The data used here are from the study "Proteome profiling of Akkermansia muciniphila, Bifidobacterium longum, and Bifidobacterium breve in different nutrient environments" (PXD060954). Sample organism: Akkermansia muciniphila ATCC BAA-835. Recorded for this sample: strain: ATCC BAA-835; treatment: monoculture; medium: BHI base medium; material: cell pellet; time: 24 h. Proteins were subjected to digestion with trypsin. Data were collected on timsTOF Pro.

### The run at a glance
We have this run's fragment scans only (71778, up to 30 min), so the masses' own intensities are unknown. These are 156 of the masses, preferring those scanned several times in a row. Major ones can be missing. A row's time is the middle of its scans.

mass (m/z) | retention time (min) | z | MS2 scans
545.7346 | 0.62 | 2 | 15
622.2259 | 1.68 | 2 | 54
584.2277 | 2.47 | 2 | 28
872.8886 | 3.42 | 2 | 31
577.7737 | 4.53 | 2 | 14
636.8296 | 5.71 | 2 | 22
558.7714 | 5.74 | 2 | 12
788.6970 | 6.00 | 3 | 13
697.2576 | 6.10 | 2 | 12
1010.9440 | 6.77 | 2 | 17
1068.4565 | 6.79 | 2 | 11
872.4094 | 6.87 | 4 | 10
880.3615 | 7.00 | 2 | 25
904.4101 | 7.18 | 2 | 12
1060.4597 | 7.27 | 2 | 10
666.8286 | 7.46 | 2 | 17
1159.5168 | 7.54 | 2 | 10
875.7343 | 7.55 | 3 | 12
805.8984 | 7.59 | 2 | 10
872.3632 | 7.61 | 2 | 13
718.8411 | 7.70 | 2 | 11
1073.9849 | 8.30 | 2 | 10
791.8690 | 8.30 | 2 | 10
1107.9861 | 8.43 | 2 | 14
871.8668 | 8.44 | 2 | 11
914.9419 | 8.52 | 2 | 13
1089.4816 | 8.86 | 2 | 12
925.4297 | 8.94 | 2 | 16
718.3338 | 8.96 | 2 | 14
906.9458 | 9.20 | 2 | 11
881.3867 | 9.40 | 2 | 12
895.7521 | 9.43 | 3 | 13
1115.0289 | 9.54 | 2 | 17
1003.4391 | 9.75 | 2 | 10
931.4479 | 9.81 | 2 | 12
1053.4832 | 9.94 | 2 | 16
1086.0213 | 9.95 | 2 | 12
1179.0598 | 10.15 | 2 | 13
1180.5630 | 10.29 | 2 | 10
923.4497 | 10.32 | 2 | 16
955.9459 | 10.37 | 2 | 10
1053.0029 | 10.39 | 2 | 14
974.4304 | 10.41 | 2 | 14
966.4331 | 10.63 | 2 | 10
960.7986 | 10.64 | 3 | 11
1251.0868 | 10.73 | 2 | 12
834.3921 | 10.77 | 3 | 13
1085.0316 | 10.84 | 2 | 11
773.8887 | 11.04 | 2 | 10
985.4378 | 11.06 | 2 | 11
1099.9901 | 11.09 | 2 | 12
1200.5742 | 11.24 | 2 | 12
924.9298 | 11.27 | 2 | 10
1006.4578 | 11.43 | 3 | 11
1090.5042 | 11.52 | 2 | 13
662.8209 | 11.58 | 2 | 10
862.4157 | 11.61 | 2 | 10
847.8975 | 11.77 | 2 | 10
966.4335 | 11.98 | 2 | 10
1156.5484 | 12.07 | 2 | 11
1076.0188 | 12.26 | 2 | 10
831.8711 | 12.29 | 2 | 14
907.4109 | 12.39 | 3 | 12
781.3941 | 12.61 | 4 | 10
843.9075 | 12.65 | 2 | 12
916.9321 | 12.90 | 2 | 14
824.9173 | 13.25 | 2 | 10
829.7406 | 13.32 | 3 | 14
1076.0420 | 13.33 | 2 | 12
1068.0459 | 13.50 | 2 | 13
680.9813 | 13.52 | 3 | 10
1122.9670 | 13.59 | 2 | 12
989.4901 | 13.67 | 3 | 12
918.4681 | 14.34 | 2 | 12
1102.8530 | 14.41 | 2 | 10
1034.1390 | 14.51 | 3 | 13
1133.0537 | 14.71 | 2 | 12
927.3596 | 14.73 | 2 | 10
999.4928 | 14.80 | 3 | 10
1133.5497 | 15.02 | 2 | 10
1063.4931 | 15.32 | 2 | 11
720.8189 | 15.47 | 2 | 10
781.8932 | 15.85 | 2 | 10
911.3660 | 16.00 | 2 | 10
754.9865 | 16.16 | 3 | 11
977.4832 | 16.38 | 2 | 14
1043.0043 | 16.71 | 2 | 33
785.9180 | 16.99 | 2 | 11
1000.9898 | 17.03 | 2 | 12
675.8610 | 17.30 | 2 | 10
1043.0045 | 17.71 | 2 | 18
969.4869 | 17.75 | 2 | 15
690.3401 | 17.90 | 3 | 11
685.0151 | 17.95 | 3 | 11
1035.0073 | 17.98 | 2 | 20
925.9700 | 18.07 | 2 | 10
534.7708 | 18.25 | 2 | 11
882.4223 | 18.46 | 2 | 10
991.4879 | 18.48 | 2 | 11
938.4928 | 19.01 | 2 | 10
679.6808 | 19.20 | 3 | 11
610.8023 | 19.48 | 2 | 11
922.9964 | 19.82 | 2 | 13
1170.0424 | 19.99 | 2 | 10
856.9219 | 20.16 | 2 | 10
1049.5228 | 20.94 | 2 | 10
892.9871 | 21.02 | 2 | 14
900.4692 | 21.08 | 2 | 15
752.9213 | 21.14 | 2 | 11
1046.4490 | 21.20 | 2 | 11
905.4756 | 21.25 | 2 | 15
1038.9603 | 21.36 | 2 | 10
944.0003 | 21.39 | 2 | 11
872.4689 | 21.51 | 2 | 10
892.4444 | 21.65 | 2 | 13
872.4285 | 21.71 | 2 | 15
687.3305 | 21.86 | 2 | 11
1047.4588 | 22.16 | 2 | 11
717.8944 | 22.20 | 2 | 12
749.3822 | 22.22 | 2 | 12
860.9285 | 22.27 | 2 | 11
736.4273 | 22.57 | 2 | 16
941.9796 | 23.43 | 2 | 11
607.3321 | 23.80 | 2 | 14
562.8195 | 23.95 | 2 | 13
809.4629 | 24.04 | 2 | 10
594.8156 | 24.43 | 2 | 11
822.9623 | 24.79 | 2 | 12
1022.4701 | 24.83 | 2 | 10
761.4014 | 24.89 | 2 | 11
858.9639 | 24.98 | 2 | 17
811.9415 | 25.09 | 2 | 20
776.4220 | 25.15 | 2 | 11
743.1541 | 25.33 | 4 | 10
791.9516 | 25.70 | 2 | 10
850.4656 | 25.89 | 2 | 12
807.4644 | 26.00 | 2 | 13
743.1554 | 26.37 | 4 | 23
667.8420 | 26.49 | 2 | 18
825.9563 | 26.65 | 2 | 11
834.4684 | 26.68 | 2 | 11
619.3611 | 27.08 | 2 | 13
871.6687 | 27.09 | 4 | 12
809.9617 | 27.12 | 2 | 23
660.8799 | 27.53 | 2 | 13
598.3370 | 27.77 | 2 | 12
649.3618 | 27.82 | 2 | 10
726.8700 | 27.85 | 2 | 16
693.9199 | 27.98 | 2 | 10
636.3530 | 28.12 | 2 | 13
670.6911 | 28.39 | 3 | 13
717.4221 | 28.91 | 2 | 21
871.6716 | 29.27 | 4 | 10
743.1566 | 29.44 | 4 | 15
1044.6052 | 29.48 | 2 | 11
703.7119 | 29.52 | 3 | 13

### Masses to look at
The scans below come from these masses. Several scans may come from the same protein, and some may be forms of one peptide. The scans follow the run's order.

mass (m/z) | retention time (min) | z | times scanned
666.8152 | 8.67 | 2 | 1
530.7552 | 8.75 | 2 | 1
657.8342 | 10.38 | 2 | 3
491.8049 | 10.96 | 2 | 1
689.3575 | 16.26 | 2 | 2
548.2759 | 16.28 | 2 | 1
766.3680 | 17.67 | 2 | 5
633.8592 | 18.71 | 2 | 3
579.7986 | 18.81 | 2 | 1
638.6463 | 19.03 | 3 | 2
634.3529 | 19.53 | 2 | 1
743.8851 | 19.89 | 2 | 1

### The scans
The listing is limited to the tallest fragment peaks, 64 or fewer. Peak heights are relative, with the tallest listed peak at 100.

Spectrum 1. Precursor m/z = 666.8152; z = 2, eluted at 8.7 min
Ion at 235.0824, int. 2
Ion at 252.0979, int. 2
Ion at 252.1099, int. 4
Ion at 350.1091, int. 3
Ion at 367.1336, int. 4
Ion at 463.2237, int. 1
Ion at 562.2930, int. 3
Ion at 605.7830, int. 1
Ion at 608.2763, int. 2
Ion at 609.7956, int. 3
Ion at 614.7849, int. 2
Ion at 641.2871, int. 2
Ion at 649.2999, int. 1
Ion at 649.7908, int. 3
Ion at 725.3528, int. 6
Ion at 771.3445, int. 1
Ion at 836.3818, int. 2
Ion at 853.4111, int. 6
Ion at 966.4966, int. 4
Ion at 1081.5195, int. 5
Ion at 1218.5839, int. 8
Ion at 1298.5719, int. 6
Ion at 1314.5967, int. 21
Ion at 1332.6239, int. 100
Interpretation: NHDLQYVNSSR [very strong]
Protein: Beta-lactamase (Amuc_0183, B2UM78)
Marked peaks:
y4: 463.2237
y5: 562.2930
y6: 725.3528
y7: 853.4111
y8: 966.4966
y9: 1081.5195
y10: 1218.5839
y10(2+): 609.7956
b2: 252.1099
b3: 367.1336
b5: 608.2763
b6: 771.3445
y7-17: 836.3818
b2-17: 235.0824
b3-17: 350.1091
p: 1332.6239

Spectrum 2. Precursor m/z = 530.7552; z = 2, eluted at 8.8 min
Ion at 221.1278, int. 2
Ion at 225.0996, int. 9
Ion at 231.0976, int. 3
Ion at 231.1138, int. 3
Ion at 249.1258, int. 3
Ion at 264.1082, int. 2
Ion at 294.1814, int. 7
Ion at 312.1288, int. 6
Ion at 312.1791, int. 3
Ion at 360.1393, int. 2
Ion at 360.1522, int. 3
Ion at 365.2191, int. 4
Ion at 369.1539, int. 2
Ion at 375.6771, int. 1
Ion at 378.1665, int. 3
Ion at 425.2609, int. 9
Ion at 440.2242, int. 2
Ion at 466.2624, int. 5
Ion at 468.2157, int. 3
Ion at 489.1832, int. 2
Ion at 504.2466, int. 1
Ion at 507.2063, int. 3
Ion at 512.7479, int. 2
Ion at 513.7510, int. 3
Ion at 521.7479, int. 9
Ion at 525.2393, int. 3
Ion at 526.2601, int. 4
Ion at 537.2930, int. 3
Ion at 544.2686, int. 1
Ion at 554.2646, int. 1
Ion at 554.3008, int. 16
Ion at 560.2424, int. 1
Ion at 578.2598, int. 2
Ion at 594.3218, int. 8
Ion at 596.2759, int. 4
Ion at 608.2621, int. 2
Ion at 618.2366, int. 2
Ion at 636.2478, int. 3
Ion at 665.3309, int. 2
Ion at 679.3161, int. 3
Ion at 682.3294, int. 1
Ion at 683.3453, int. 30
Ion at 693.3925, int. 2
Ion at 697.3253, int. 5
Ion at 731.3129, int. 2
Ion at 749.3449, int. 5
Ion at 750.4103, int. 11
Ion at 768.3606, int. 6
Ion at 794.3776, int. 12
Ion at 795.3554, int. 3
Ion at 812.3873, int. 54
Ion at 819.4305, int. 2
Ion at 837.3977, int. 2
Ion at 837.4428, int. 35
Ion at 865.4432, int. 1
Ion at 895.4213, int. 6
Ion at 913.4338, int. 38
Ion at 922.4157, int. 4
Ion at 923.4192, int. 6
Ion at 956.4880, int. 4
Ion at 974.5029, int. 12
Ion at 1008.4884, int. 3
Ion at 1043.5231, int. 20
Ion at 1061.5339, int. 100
Interpretation: FTEEEIHR [very strong]
Protein: Beta-lactamase (Amuc_0183, B2UM78)
Marked peaks:
y2: 312.1791
y3: 425.2609
y4: 554.3008
y5: 683.3453
y6: 812.3873
y7: 913.4338
b2: 249.1258
b3: 378.1665
b4: 507.2063
b5: 636.2478
b6: 749.3449
y5-18: 665.3309
y6-18: 794.3776
y6-17: 795.3554
y7-18: 895.4213
b2-18: 231.1138
b3-18: 360.1522
b5-18: 618.2366
b6-18: 731.3129
a2: 221.1278
p-18(2+): 521.7479
TE internal: 231.0976
TEE internal: 360.1393
TEEE internal: 489.1832
Another precursor seems to contribute: SHSGVGATAFK (2+), giving b2 225.0996, y2 294.1814, b3 312.1288, y3 365.2191, b4 369.1539, y4 466.2624, b5 468.2157, b6 525.2393, y6 594.3218, b7 596.2759, y7 693.3925, b8 697.3253, y8 750.4103, b9 768.3606, y9 837.4428, y10 974.5029

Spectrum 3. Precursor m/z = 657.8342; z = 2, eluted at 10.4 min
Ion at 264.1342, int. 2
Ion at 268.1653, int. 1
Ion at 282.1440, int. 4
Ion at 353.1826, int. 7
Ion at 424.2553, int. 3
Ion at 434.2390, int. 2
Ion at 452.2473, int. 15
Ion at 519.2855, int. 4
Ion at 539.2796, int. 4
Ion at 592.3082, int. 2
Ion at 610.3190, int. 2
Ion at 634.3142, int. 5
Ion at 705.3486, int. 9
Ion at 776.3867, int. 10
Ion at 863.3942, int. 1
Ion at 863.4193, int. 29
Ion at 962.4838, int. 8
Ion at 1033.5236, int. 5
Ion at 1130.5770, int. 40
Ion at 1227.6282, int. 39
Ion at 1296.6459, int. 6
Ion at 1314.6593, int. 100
Interpretation: SPPAVSAADSSAVR [very strong]
Protein: Beta-lactamase (Amuc_0183, B2UM78)
Marked peaks:
y5: 519.2855
y6: 634.3142
y7: 705.3486
y8: 776.3867
y9: 863.4193
y10: 962.4838
y11: 1033.5236
y12: 1130.5770
y13: 1227.6282
b3: 282.1440
b4: 353.1826
b5: 452.2473
b6: 539.2796
b7: 610.3190
b3-18: 264.1342
b5-18: 434.2390
b7-18: 592.3082
a5: 424.2553
p: 1314.6593
PAV internal: 268.1653

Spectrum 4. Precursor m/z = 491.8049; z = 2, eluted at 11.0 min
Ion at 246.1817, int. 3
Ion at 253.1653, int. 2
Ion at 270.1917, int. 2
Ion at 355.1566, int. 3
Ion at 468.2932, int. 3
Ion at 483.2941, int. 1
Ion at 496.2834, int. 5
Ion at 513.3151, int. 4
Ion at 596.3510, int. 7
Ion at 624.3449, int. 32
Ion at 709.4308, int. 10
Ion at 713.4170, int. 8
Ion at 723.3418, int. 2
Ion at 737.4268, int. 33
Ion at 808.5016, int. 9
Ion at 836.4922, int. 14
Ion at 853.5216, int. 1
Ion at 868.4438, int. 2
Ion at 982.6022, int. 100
Interpretation: IRPEQLVK [very strong]
Protein: Beta-lactamase (Amuc_0183, B2UM78)
Marked peaks:
y2: 246.1817
y6: 713.4170
b2: 270.1917
b4: 496.2834
b5: 624.3449
b6: 737.4268
b7: 836.4922
b2-17: 253.1653
a4: 468.2932
a5: 596.3510
a6: 709.4308
a7: 808.5016
p-17(2+): 483.2941
p: 982.6022

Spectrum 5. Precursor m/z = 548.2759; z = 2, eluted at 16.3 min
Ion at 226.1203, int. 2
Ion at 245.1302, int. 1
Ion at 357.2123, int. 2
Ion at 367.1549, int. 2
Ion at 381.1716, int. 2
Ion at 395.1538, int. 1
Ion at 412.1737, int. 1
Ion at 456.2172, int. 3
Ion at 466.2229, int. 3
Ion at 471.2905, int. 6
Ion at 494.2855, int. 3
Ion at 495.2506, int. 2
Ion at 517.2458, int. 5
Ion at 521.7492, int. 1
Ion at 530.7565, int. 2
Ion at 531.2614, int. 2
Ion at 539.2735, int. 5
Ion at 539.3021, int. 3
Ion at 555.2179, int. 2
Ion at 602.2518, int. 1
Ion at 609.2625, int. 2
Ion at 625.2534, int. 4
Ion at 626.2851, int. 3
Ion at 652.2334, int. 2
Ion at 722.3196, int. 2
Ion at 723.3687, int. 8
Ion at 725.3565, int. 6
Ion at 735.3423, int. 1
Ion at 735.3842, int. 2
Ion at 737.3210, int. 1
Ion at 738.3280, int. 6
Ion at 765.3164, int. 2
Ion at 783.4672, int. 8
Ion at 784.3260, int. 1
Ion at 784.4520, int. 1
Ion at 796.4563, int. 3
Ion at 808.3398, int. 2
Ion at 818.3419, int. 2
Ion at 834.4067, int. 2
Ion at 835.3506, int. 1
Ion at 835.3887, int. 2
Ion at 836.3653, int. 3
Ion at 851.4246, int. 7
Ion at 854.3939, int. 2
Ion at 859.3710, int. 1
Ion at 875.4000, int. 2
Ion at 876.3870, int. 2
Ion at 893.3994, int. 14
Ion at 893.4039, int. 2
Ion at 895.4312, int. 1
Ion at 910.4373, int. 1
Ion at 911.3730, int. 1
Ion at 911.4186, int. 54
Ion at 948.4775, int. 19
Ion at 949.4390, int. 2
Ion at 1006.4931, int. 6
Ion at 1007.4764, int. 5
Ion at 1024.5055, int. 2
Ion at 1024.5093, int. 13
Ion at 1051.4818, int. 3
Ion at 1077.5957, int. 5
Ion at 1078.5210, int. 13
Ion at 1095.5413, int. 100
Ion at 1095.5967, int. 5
Interpretation: FPQGGDFSLK [strong]
Protein: Beta-lactamase (Amuc_0183, B2UM78)
Marked peaks:
y7: 723.3687
y8: 851.4246
y9: 948.4775
b2: 245.1302
b6: 602.2518
b8: 836.3653
b9: 949.4390
y8-17: 834.4067
y9-17(2+): 466.2229
b8-18: 818.3419
p-18(2+): 539.2735
p: 1095.5413

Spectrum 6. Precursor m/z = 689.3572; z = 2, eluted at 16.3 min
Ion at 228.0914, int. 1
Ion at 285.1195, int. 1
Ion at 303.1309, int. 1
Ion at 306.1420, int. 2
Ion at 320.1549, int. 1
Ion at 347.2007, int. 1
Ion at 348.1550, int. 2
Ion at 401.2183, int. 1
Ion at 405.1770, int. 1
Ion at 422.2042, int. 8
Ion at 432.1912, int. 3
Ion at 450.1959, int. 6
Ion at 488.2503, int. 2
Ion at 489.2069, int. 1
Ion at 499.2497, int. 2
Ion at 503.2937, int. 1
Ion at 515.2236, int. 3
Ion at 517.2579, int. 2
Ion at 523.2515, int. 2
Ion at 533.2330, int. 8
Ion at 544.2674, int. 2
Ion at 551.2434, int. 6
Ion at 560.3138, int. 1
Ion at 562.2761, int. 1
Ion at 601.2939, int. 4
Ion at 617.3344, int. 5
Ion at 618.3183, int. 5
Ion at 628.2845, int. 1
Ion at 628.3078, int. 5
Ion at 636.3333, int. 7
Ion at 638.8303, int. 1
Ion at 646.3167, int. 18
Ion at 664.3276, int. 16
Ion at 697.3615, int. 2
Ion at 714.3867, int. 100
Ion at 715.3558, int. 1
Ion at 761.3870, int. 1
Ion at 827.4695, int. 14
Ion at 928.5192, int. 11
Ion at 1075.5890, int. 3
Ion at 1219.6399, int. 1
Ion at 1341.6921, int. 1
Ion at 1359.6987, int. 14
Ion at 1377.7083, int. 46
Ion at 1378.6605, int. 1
Interpretation: TGSGFTLPGGGVTAR [very strong]
Protein: Beta-lactamase (Amuc_0183, B2UM78)
Marked peaks:
y3: 347.2007
y5: 503.2937
y6: 560.3138
y7: 617.3344
y8: 714.3867
y9: 827.4695
y10: 928.5192
y11: 1075.5890
y13: 1219.6399
y14(2+): 638.8303
b4: 303.1309
b5: 450.1959
b6: 551.2434
b7: 664.3276
b8: 761.3870
y8-17: 697.3615
b4-18: 285.1195
b5-18: 432.1912
b6-18: 533.2330
b7-18: 646.3167
a5: 422.2042
a6: 523.2515
a7: 636.3333
p: 1377.7083
GFT internal: 306.1420

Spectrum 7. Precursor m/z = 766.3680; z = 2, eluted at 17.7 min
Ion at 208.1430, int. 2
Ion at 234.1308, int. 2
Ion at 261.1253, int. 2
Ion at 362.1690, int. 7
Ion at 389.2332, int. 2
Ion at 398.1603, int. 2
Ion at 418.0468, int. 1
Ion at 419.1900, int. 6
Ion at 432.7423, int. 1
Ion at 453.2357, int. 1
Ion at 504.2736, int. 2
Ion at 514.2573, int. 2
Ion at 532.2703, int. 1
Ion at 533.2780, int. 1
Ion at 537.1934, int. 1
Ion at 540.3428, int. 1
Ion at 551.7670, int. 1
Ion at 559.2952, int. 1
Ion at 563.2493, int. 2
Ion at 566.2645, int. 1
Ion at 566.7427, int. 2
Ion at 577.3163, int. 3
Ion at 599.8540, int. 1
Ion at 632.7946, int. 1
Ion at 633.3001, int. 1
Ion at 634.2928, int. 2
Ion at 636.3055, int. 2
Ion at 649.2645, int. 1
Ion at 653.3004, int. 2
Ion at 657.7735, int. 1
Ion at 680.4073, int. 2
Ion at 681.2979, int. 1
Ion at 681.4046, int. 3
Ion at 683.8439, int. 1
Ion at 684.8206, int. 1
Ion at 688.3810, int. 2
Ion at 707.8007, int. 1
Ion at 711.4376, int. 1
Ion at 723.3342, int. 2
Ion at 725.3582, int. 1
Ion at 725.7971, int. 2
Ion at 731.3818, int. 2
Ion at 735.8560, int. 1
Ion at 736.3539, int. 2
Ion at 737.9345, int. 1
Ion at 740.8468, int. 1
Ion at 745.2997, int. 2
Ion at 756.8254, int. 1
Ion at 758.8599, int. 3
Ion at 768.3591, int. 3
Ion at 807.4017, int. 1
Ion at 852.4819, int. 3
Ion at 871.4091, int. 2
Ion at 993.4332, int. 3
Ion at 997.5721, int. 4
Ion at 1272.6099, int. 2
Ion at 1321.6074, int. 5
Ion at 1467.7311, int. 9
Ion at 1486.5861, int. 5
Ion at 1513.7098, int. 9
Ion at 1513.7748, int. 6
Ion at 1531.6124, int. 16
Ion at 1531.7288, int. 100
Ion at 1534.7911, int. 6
Interpretation: unassigned

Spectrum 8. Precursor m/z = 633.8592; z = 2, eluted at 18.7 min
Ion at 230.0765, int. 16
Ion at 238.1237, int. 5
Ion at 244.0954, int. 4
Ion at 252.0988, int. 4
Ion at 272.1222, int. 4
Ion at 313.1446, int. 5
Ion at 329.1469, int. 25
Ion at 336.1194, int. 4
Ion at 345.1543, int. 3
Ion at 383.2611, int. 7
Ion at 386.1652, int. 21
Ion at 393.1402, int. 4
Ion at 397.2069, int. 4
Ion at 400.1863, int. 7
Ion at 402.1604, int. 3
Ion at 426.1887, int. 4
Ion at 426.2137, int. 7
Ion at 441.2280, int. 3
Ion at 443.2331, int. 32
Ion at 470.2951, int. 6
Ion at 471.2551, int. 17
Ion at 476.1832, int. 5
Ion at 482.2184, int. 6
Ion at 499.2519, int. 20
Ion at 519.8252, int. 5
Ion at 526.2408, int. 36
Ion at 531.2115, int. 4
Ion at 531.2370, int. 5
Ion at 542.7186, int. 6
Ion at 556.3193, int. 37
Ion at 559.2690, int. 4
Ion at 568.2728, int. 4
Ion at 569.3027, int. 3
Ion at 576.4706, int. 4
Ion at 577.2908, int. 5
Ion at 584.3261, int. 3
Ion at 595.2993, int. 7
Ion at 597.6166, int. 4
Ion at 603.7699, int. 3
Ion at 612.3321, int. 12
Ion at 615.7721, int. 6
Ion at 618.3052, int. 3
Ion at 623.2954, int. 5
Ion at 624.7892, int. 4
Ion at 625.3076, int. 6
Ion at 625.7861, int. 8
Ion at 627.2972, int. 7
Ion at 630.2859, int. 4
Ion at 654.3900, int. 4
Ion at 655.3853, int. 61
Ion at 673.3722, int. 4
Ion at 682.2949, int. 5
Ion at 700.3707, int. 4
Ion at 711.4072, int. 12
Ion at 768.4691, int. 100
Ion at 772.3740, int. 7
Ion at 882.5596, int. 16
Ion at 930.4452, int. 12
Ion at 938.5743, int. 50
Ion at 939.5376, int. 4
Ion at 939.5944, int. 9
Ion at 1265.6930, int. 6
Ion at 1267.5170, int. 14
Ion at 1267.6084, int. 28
Interpretation: NDVGIIVLPNGR [very strong]
Protein: Beta-lactamase (Amuc_0183, B2UM78)
Marked peaks:
y4: 443.2331
y5: 556.3193
y6: 655.3853
y7: 768.4691
y9: 938.5743
b2: 230.0765
b3: 329.1469
b4: 386.1652
b5: 499.2519
b6: 612.3321
b7: 711.4072
b5-17: 482.2184
b6-17: 595.2993
a5: 471.2551
DVG internal: 272.1222
VGII internal: 383.2611

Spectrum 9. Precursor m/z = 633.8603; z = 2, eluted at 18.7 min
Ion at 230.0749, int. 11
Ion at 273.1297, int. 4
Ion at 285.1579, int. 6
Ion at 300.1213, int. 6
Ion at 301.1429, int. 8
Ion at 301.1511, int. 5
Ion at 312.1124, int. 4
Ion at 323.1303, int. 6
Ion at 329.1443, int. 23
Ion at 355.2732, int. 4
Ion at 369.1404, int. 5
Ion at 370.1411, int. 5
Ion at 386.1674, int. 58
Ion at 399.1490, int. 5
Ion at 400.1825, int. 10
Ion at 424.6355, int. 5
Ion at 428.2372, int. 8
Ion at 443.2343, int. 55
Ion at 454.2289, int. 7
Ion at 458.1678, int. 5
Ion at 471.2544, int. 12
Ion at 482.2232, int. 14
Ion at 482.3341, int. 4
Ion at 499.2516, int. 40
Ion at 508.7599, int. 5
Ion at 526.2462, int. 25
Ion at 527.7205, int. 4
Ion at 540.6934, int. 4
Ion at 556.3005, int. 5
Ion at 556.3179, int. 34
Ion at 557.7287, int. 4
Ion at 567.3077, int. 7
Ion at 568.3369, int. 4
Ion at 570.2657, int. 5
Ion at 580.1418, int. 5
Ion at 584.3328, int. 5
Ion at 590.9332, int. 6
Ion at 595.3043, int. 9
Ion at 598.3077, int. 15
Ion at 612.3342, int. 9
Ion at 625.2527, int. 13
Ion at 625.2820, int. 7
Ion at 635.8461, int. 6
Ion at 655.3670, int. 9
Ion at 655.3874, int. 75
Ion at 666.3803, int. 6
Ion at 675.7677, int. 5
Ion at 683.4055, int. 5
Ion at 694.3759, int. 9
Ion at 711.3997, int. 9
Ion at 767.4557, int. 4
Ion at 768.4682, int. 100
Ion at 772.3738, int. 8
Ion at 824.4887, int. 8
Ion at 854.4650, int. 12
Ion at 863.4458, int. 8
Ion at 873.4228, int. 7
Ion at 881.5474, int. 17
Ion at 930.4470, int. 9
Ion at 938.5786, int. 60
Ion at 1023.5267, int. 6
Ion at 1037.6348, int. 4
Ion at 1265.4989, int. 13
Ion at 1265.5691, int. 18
The same precursor as scan 8 and at about the same time. Recurring here: scan 8's b5, b6, b7, y4, y5, y6, y7 and y9.
Interpretation: NDVGIIVLPNGR [very strong]
Protein: Beta-lactamase (Amuc_0183, B2UM78)
Marked peaks:
y4: 443.2343
y5: 556.3179
y6: 655.3874
y7: 768.4682
y8: 881.5474
y9: 938.5786
y10: 1037.6348
b2: 230.0749
b3: 329.1443
b4: 386.1674
b5: 499.2516
b6: 612.3342
b7: 711.3997
b8: 824.4887
y11-17(2+): 568.3369
b4-17: 369.1404
b5-17: 482.2232
b6-17: 595.3043
b7-17: 694.3759
a3: 301.1511
a5: 471.2544
a7: 683.4055

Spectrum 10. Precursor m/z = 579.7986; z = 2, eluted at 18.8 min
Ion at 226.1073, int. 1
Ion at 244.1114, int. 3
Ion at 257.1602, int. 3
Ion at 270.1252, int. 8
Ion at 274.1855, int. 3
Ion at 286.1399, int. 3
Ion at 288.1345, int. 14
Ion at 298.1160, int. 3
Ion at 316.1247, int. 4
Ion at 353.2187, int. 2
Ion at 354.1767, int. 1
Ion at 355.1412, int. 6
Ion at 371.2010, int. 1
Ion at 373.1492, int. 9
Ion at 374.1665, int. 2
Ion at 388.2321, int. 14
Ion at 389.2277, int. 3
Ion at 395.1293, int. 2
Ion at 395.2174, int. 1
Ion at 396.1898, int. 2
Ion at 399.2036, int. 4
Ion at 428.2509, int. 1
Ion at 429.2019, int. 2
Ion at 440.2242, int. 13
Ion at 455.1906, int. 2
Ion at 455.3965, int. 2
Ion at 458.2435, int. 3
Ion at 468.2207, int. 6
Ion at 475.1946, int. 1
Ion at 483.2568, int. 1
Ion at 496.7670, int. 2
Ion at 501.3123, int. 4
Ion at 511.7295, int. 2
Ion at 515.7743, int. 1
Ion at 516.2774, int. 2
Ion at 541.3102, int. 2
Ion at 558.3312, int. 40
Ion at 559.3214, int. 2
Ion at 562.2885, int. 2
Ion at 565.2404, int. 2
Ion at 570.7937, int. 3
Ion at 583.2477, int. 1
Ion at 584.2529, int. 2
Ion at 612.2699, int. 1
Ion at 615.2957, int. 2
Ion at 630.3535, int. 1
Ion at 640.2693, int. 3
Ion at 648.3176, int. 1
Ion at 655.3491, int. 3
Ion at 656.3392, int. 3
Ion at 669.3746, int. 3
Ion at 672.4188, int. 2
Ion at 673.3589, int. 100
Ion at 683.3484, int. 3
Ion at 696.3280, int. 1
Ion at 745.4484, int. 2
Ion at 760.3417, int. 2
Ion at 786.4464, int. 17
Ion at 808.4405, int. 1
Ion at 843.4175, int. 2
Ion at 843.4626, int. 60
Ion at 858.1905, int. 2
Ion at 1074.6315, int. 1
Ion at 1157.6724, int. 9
Interpretation: EWGIDGINVR [very strong]
Protein: Beta-lactamase (Amuc_0183, B2UM78)
Marked peaks:
y2: 274.1855
y3: 388.2321
y4: 501.3123
y5: 558.3312
y6: 673.3589
y7: 786.4464
y8: 843.4626
b2: 316.1247
b3: 373.1492
y2-17: 257.1602
y3-17: 371.2010
y5-17: 541.3102
y6-18: 655.3491
y6-17: 656.3392
b2-18: 298.1160
b3-18: 355.1412
b4-18: 468.2207
b5-18: 583.2477
b6-18: 640.2693
a2: 288.1345
p-18(2+): 570.7937
GID internal: 286.1399

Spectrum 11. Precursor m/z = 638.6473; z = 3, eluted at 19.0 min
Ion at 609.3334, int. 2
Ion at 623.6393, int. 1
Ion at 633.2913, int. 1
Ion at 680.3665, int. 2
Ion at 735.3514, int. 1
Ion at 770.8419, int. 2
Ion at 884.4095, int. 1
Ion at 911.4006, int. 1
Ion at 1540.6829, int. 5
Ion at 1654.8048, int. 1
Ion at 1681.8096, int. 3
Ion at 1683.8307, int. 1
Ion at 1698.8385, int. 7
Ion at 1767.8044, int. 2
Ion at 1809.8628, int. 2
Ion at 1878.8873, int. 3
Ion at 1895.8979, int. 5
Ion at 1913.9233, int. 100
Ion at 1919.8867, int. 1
Interpretation: none found

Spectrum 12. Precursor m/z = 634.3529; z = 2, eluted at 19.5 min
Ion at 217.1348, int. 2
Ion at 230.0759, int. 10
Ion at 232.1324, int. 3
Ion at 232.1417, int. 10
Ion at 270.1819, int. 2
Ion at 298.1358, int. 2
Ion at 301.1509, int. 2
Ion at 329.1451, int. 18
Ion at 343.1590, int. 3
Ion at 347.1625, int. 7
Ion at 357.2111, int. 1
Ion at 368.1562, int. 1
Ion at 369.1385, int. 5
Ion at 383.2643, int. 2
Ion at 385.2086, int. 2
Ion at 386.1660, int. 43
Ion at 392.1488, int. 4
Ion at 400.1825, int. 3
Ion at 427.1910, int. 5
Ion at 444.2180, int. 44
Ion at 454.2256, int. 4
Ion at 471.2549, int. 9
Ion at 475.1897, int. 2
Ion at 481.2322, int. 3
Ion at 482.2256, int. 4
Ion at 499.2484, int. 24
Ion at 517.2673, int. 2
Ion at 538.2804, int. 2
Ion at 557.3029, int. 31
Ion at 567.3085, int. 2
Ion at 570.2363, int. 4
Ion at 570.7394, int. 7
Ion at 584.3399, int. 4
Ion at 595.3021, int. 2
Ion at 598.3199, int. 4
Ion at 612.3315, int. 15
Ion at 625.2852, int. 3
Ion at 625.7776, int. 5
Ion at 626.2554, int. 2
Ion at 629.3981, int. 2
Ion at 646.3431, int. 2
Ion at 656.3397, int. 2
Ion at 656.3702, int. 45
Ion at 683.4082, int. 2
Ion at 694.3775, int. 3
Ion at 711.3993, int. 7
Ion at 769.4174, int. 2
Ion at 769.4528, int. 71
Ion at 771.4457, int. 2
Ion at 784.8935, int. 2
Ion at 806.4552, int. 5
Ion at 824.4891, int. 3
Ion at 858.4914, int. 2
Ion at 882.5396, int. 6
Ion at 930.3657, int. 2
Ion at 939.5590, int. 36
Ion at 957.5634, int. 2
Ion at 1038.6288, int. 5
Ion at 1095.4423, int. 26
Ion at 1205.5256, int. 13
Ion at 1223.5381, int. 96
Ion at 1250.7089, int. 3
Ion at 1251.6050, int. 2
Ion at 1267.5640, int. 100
Compared with scan 9, the neutral mass is about 0.99 Da heavier. Recurring here: that scan's b2, b3, b4, b5, b6, b7 and b8. Moved by the same mass: that scan's y4 to 444.2180, y5 to 557.3029, y6 to 656.3702, y7 to 769.4528, y8 to 882.5396.
Interpretation: NDVGIIVLPN(deam)GR [very strong]
Protein: Beta-lactamase (Amuc_0183, B2UM78)
Marked peaks:
y2: 232.1417
y3: 347.1625
y4: 444.2180
y5: 557.3029
y6: 656.3702
y7: 769.4528
y8: 882.5396
y9: 939.5590
y10: 1038.6288
b2: 230.0759
b3: 329.1451
b4: 386.1660
b5: 499.2484
b6: 612.3315
b7: 711.3993
b8: 824.4891
y4-17: 427.1910
b4-18: 368.1562
b4-17: 369.1385
b5-18: 481.2322
b5-17: 482.2256
b6-17: 595.3021
b7-17: 694.3775
a3: 301.1509
a5: 471.2549
a6: 584.3399
a7: 683.4082
VGI internal: 270.1819
VGII internal: 383.2643
DVGI internal: 385.2086

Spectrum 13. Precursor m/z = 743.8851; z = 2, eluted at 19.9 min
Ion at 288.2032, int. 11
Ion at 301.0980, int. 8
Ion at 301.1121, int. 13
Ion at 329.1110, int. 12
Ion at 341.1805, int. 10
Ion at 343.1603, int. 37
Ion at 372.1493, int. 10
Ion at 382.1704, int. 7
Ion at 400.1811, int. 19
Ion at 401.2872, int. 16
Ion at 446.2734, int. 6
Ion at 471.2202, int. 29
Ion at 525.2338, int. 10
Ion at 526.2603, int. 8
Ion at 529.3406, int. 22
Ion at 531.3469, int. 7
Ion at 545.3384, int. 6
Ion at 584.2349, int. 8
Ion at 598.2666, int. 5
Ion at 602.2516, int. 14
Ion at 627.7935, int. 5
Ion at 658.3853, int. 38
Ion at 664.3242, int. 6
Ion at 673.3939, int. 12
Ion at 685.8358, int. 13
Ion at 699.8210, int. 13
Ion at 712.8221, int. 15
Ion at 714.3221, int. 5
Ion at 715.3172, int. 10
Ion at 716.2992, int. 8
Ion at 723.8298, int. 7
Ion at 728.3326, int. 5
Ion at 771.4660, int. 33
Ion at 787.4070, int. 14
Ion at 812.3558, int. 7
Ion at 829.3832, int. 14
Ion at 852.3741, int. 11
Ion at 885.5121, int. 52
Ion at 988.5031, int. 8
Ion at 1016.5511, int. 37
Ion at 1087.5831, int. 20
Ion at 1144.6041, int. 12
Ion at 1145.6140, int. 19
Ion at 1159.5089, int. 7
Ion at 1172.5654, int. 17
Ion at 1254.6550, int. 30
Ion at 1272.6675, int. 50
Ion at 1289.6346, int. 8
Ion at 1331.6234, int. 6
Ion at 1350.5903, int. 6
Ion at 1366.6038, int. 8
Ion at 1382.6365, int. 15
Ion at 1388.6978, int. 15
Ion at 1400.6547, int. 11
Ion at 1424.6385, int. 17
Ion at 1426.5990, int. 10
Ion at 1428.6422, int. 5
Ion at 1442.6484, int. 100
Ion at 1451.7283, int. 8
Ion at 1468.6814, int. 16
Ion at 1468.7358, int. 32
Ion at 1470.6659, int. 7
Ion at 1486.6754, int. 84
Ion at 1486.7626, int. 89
Interpretation: VDQGAMNLEQIIR [very strong]
Protein: Beta-lactamase (Amuc_0183, B2UM78)
Marked peaks:
y2: 288.2032
y3: 401.2872
y4: 529.3406
y5: 658.3853
y6: 771.4660
y7: 885.5121
y8: 1016.5511
y9: 1087.5831
y10: 1144.6041
y11: 1272.6675
b3: 343.1603
b4: 400.1811
b5: 471.2202
b6: 602.2516
b7: 716.2992
b8: 829.3832
y11-18: 1254.6550
y12-17(2+): 685.8358
b4-18: 382.1704
b8-17: 812.3558
p: 1486.7626
DQG internal: 301.1121
DQGA internal: 372.1493

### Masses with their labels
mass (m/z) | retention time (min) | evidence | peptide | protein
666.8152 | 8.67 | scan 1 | NHDLQYVNSSR | Beta-lactamase (B2UM78)
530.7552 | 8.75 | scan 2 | FTEEEIHR | Beta-lactamase (B2UM78)
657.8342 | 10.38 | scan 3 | SPPAVSAADSSAVR | Beta-lactamase (B2UM78)
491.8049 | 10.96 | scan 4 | IRPEQLVK | Beta-lactamase (B2UM78)
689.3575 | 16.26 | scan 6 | TGSGFTLPGGGVTAR | Beta-lactamase (B2UM78)
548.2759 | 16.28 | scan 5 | FPQGGDFSLK | Beta-lactamase (B2UM78)
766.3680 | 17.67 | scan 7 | unknown | -
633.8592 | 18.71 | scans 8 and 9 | NDVGIIVLPNGR | Beta-lactamase (B2UM78)
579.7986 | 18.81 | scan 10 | EWGIDGINVR | Beta-lactamase (B2UM78)
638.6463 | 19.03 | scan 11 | unknown | -
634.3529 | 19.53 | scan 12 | NDVGIIVLPN(deam)GR | Beta-lactamase (B2UM78)
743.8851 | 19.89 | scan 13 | VDQGAMNLEQIIR | Beta-lactamase (B2UM78)

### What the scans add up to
- Scans 1, 2, 3, 4, 5, 6, 8, 9, 10, 12 and 13: 9 peptides of Beta-lactamase (Amuc_0183, B2UM78). These scans cover residues 25-38, 87-107, 117-126, 160-188 and 241-267 of its 306 residues.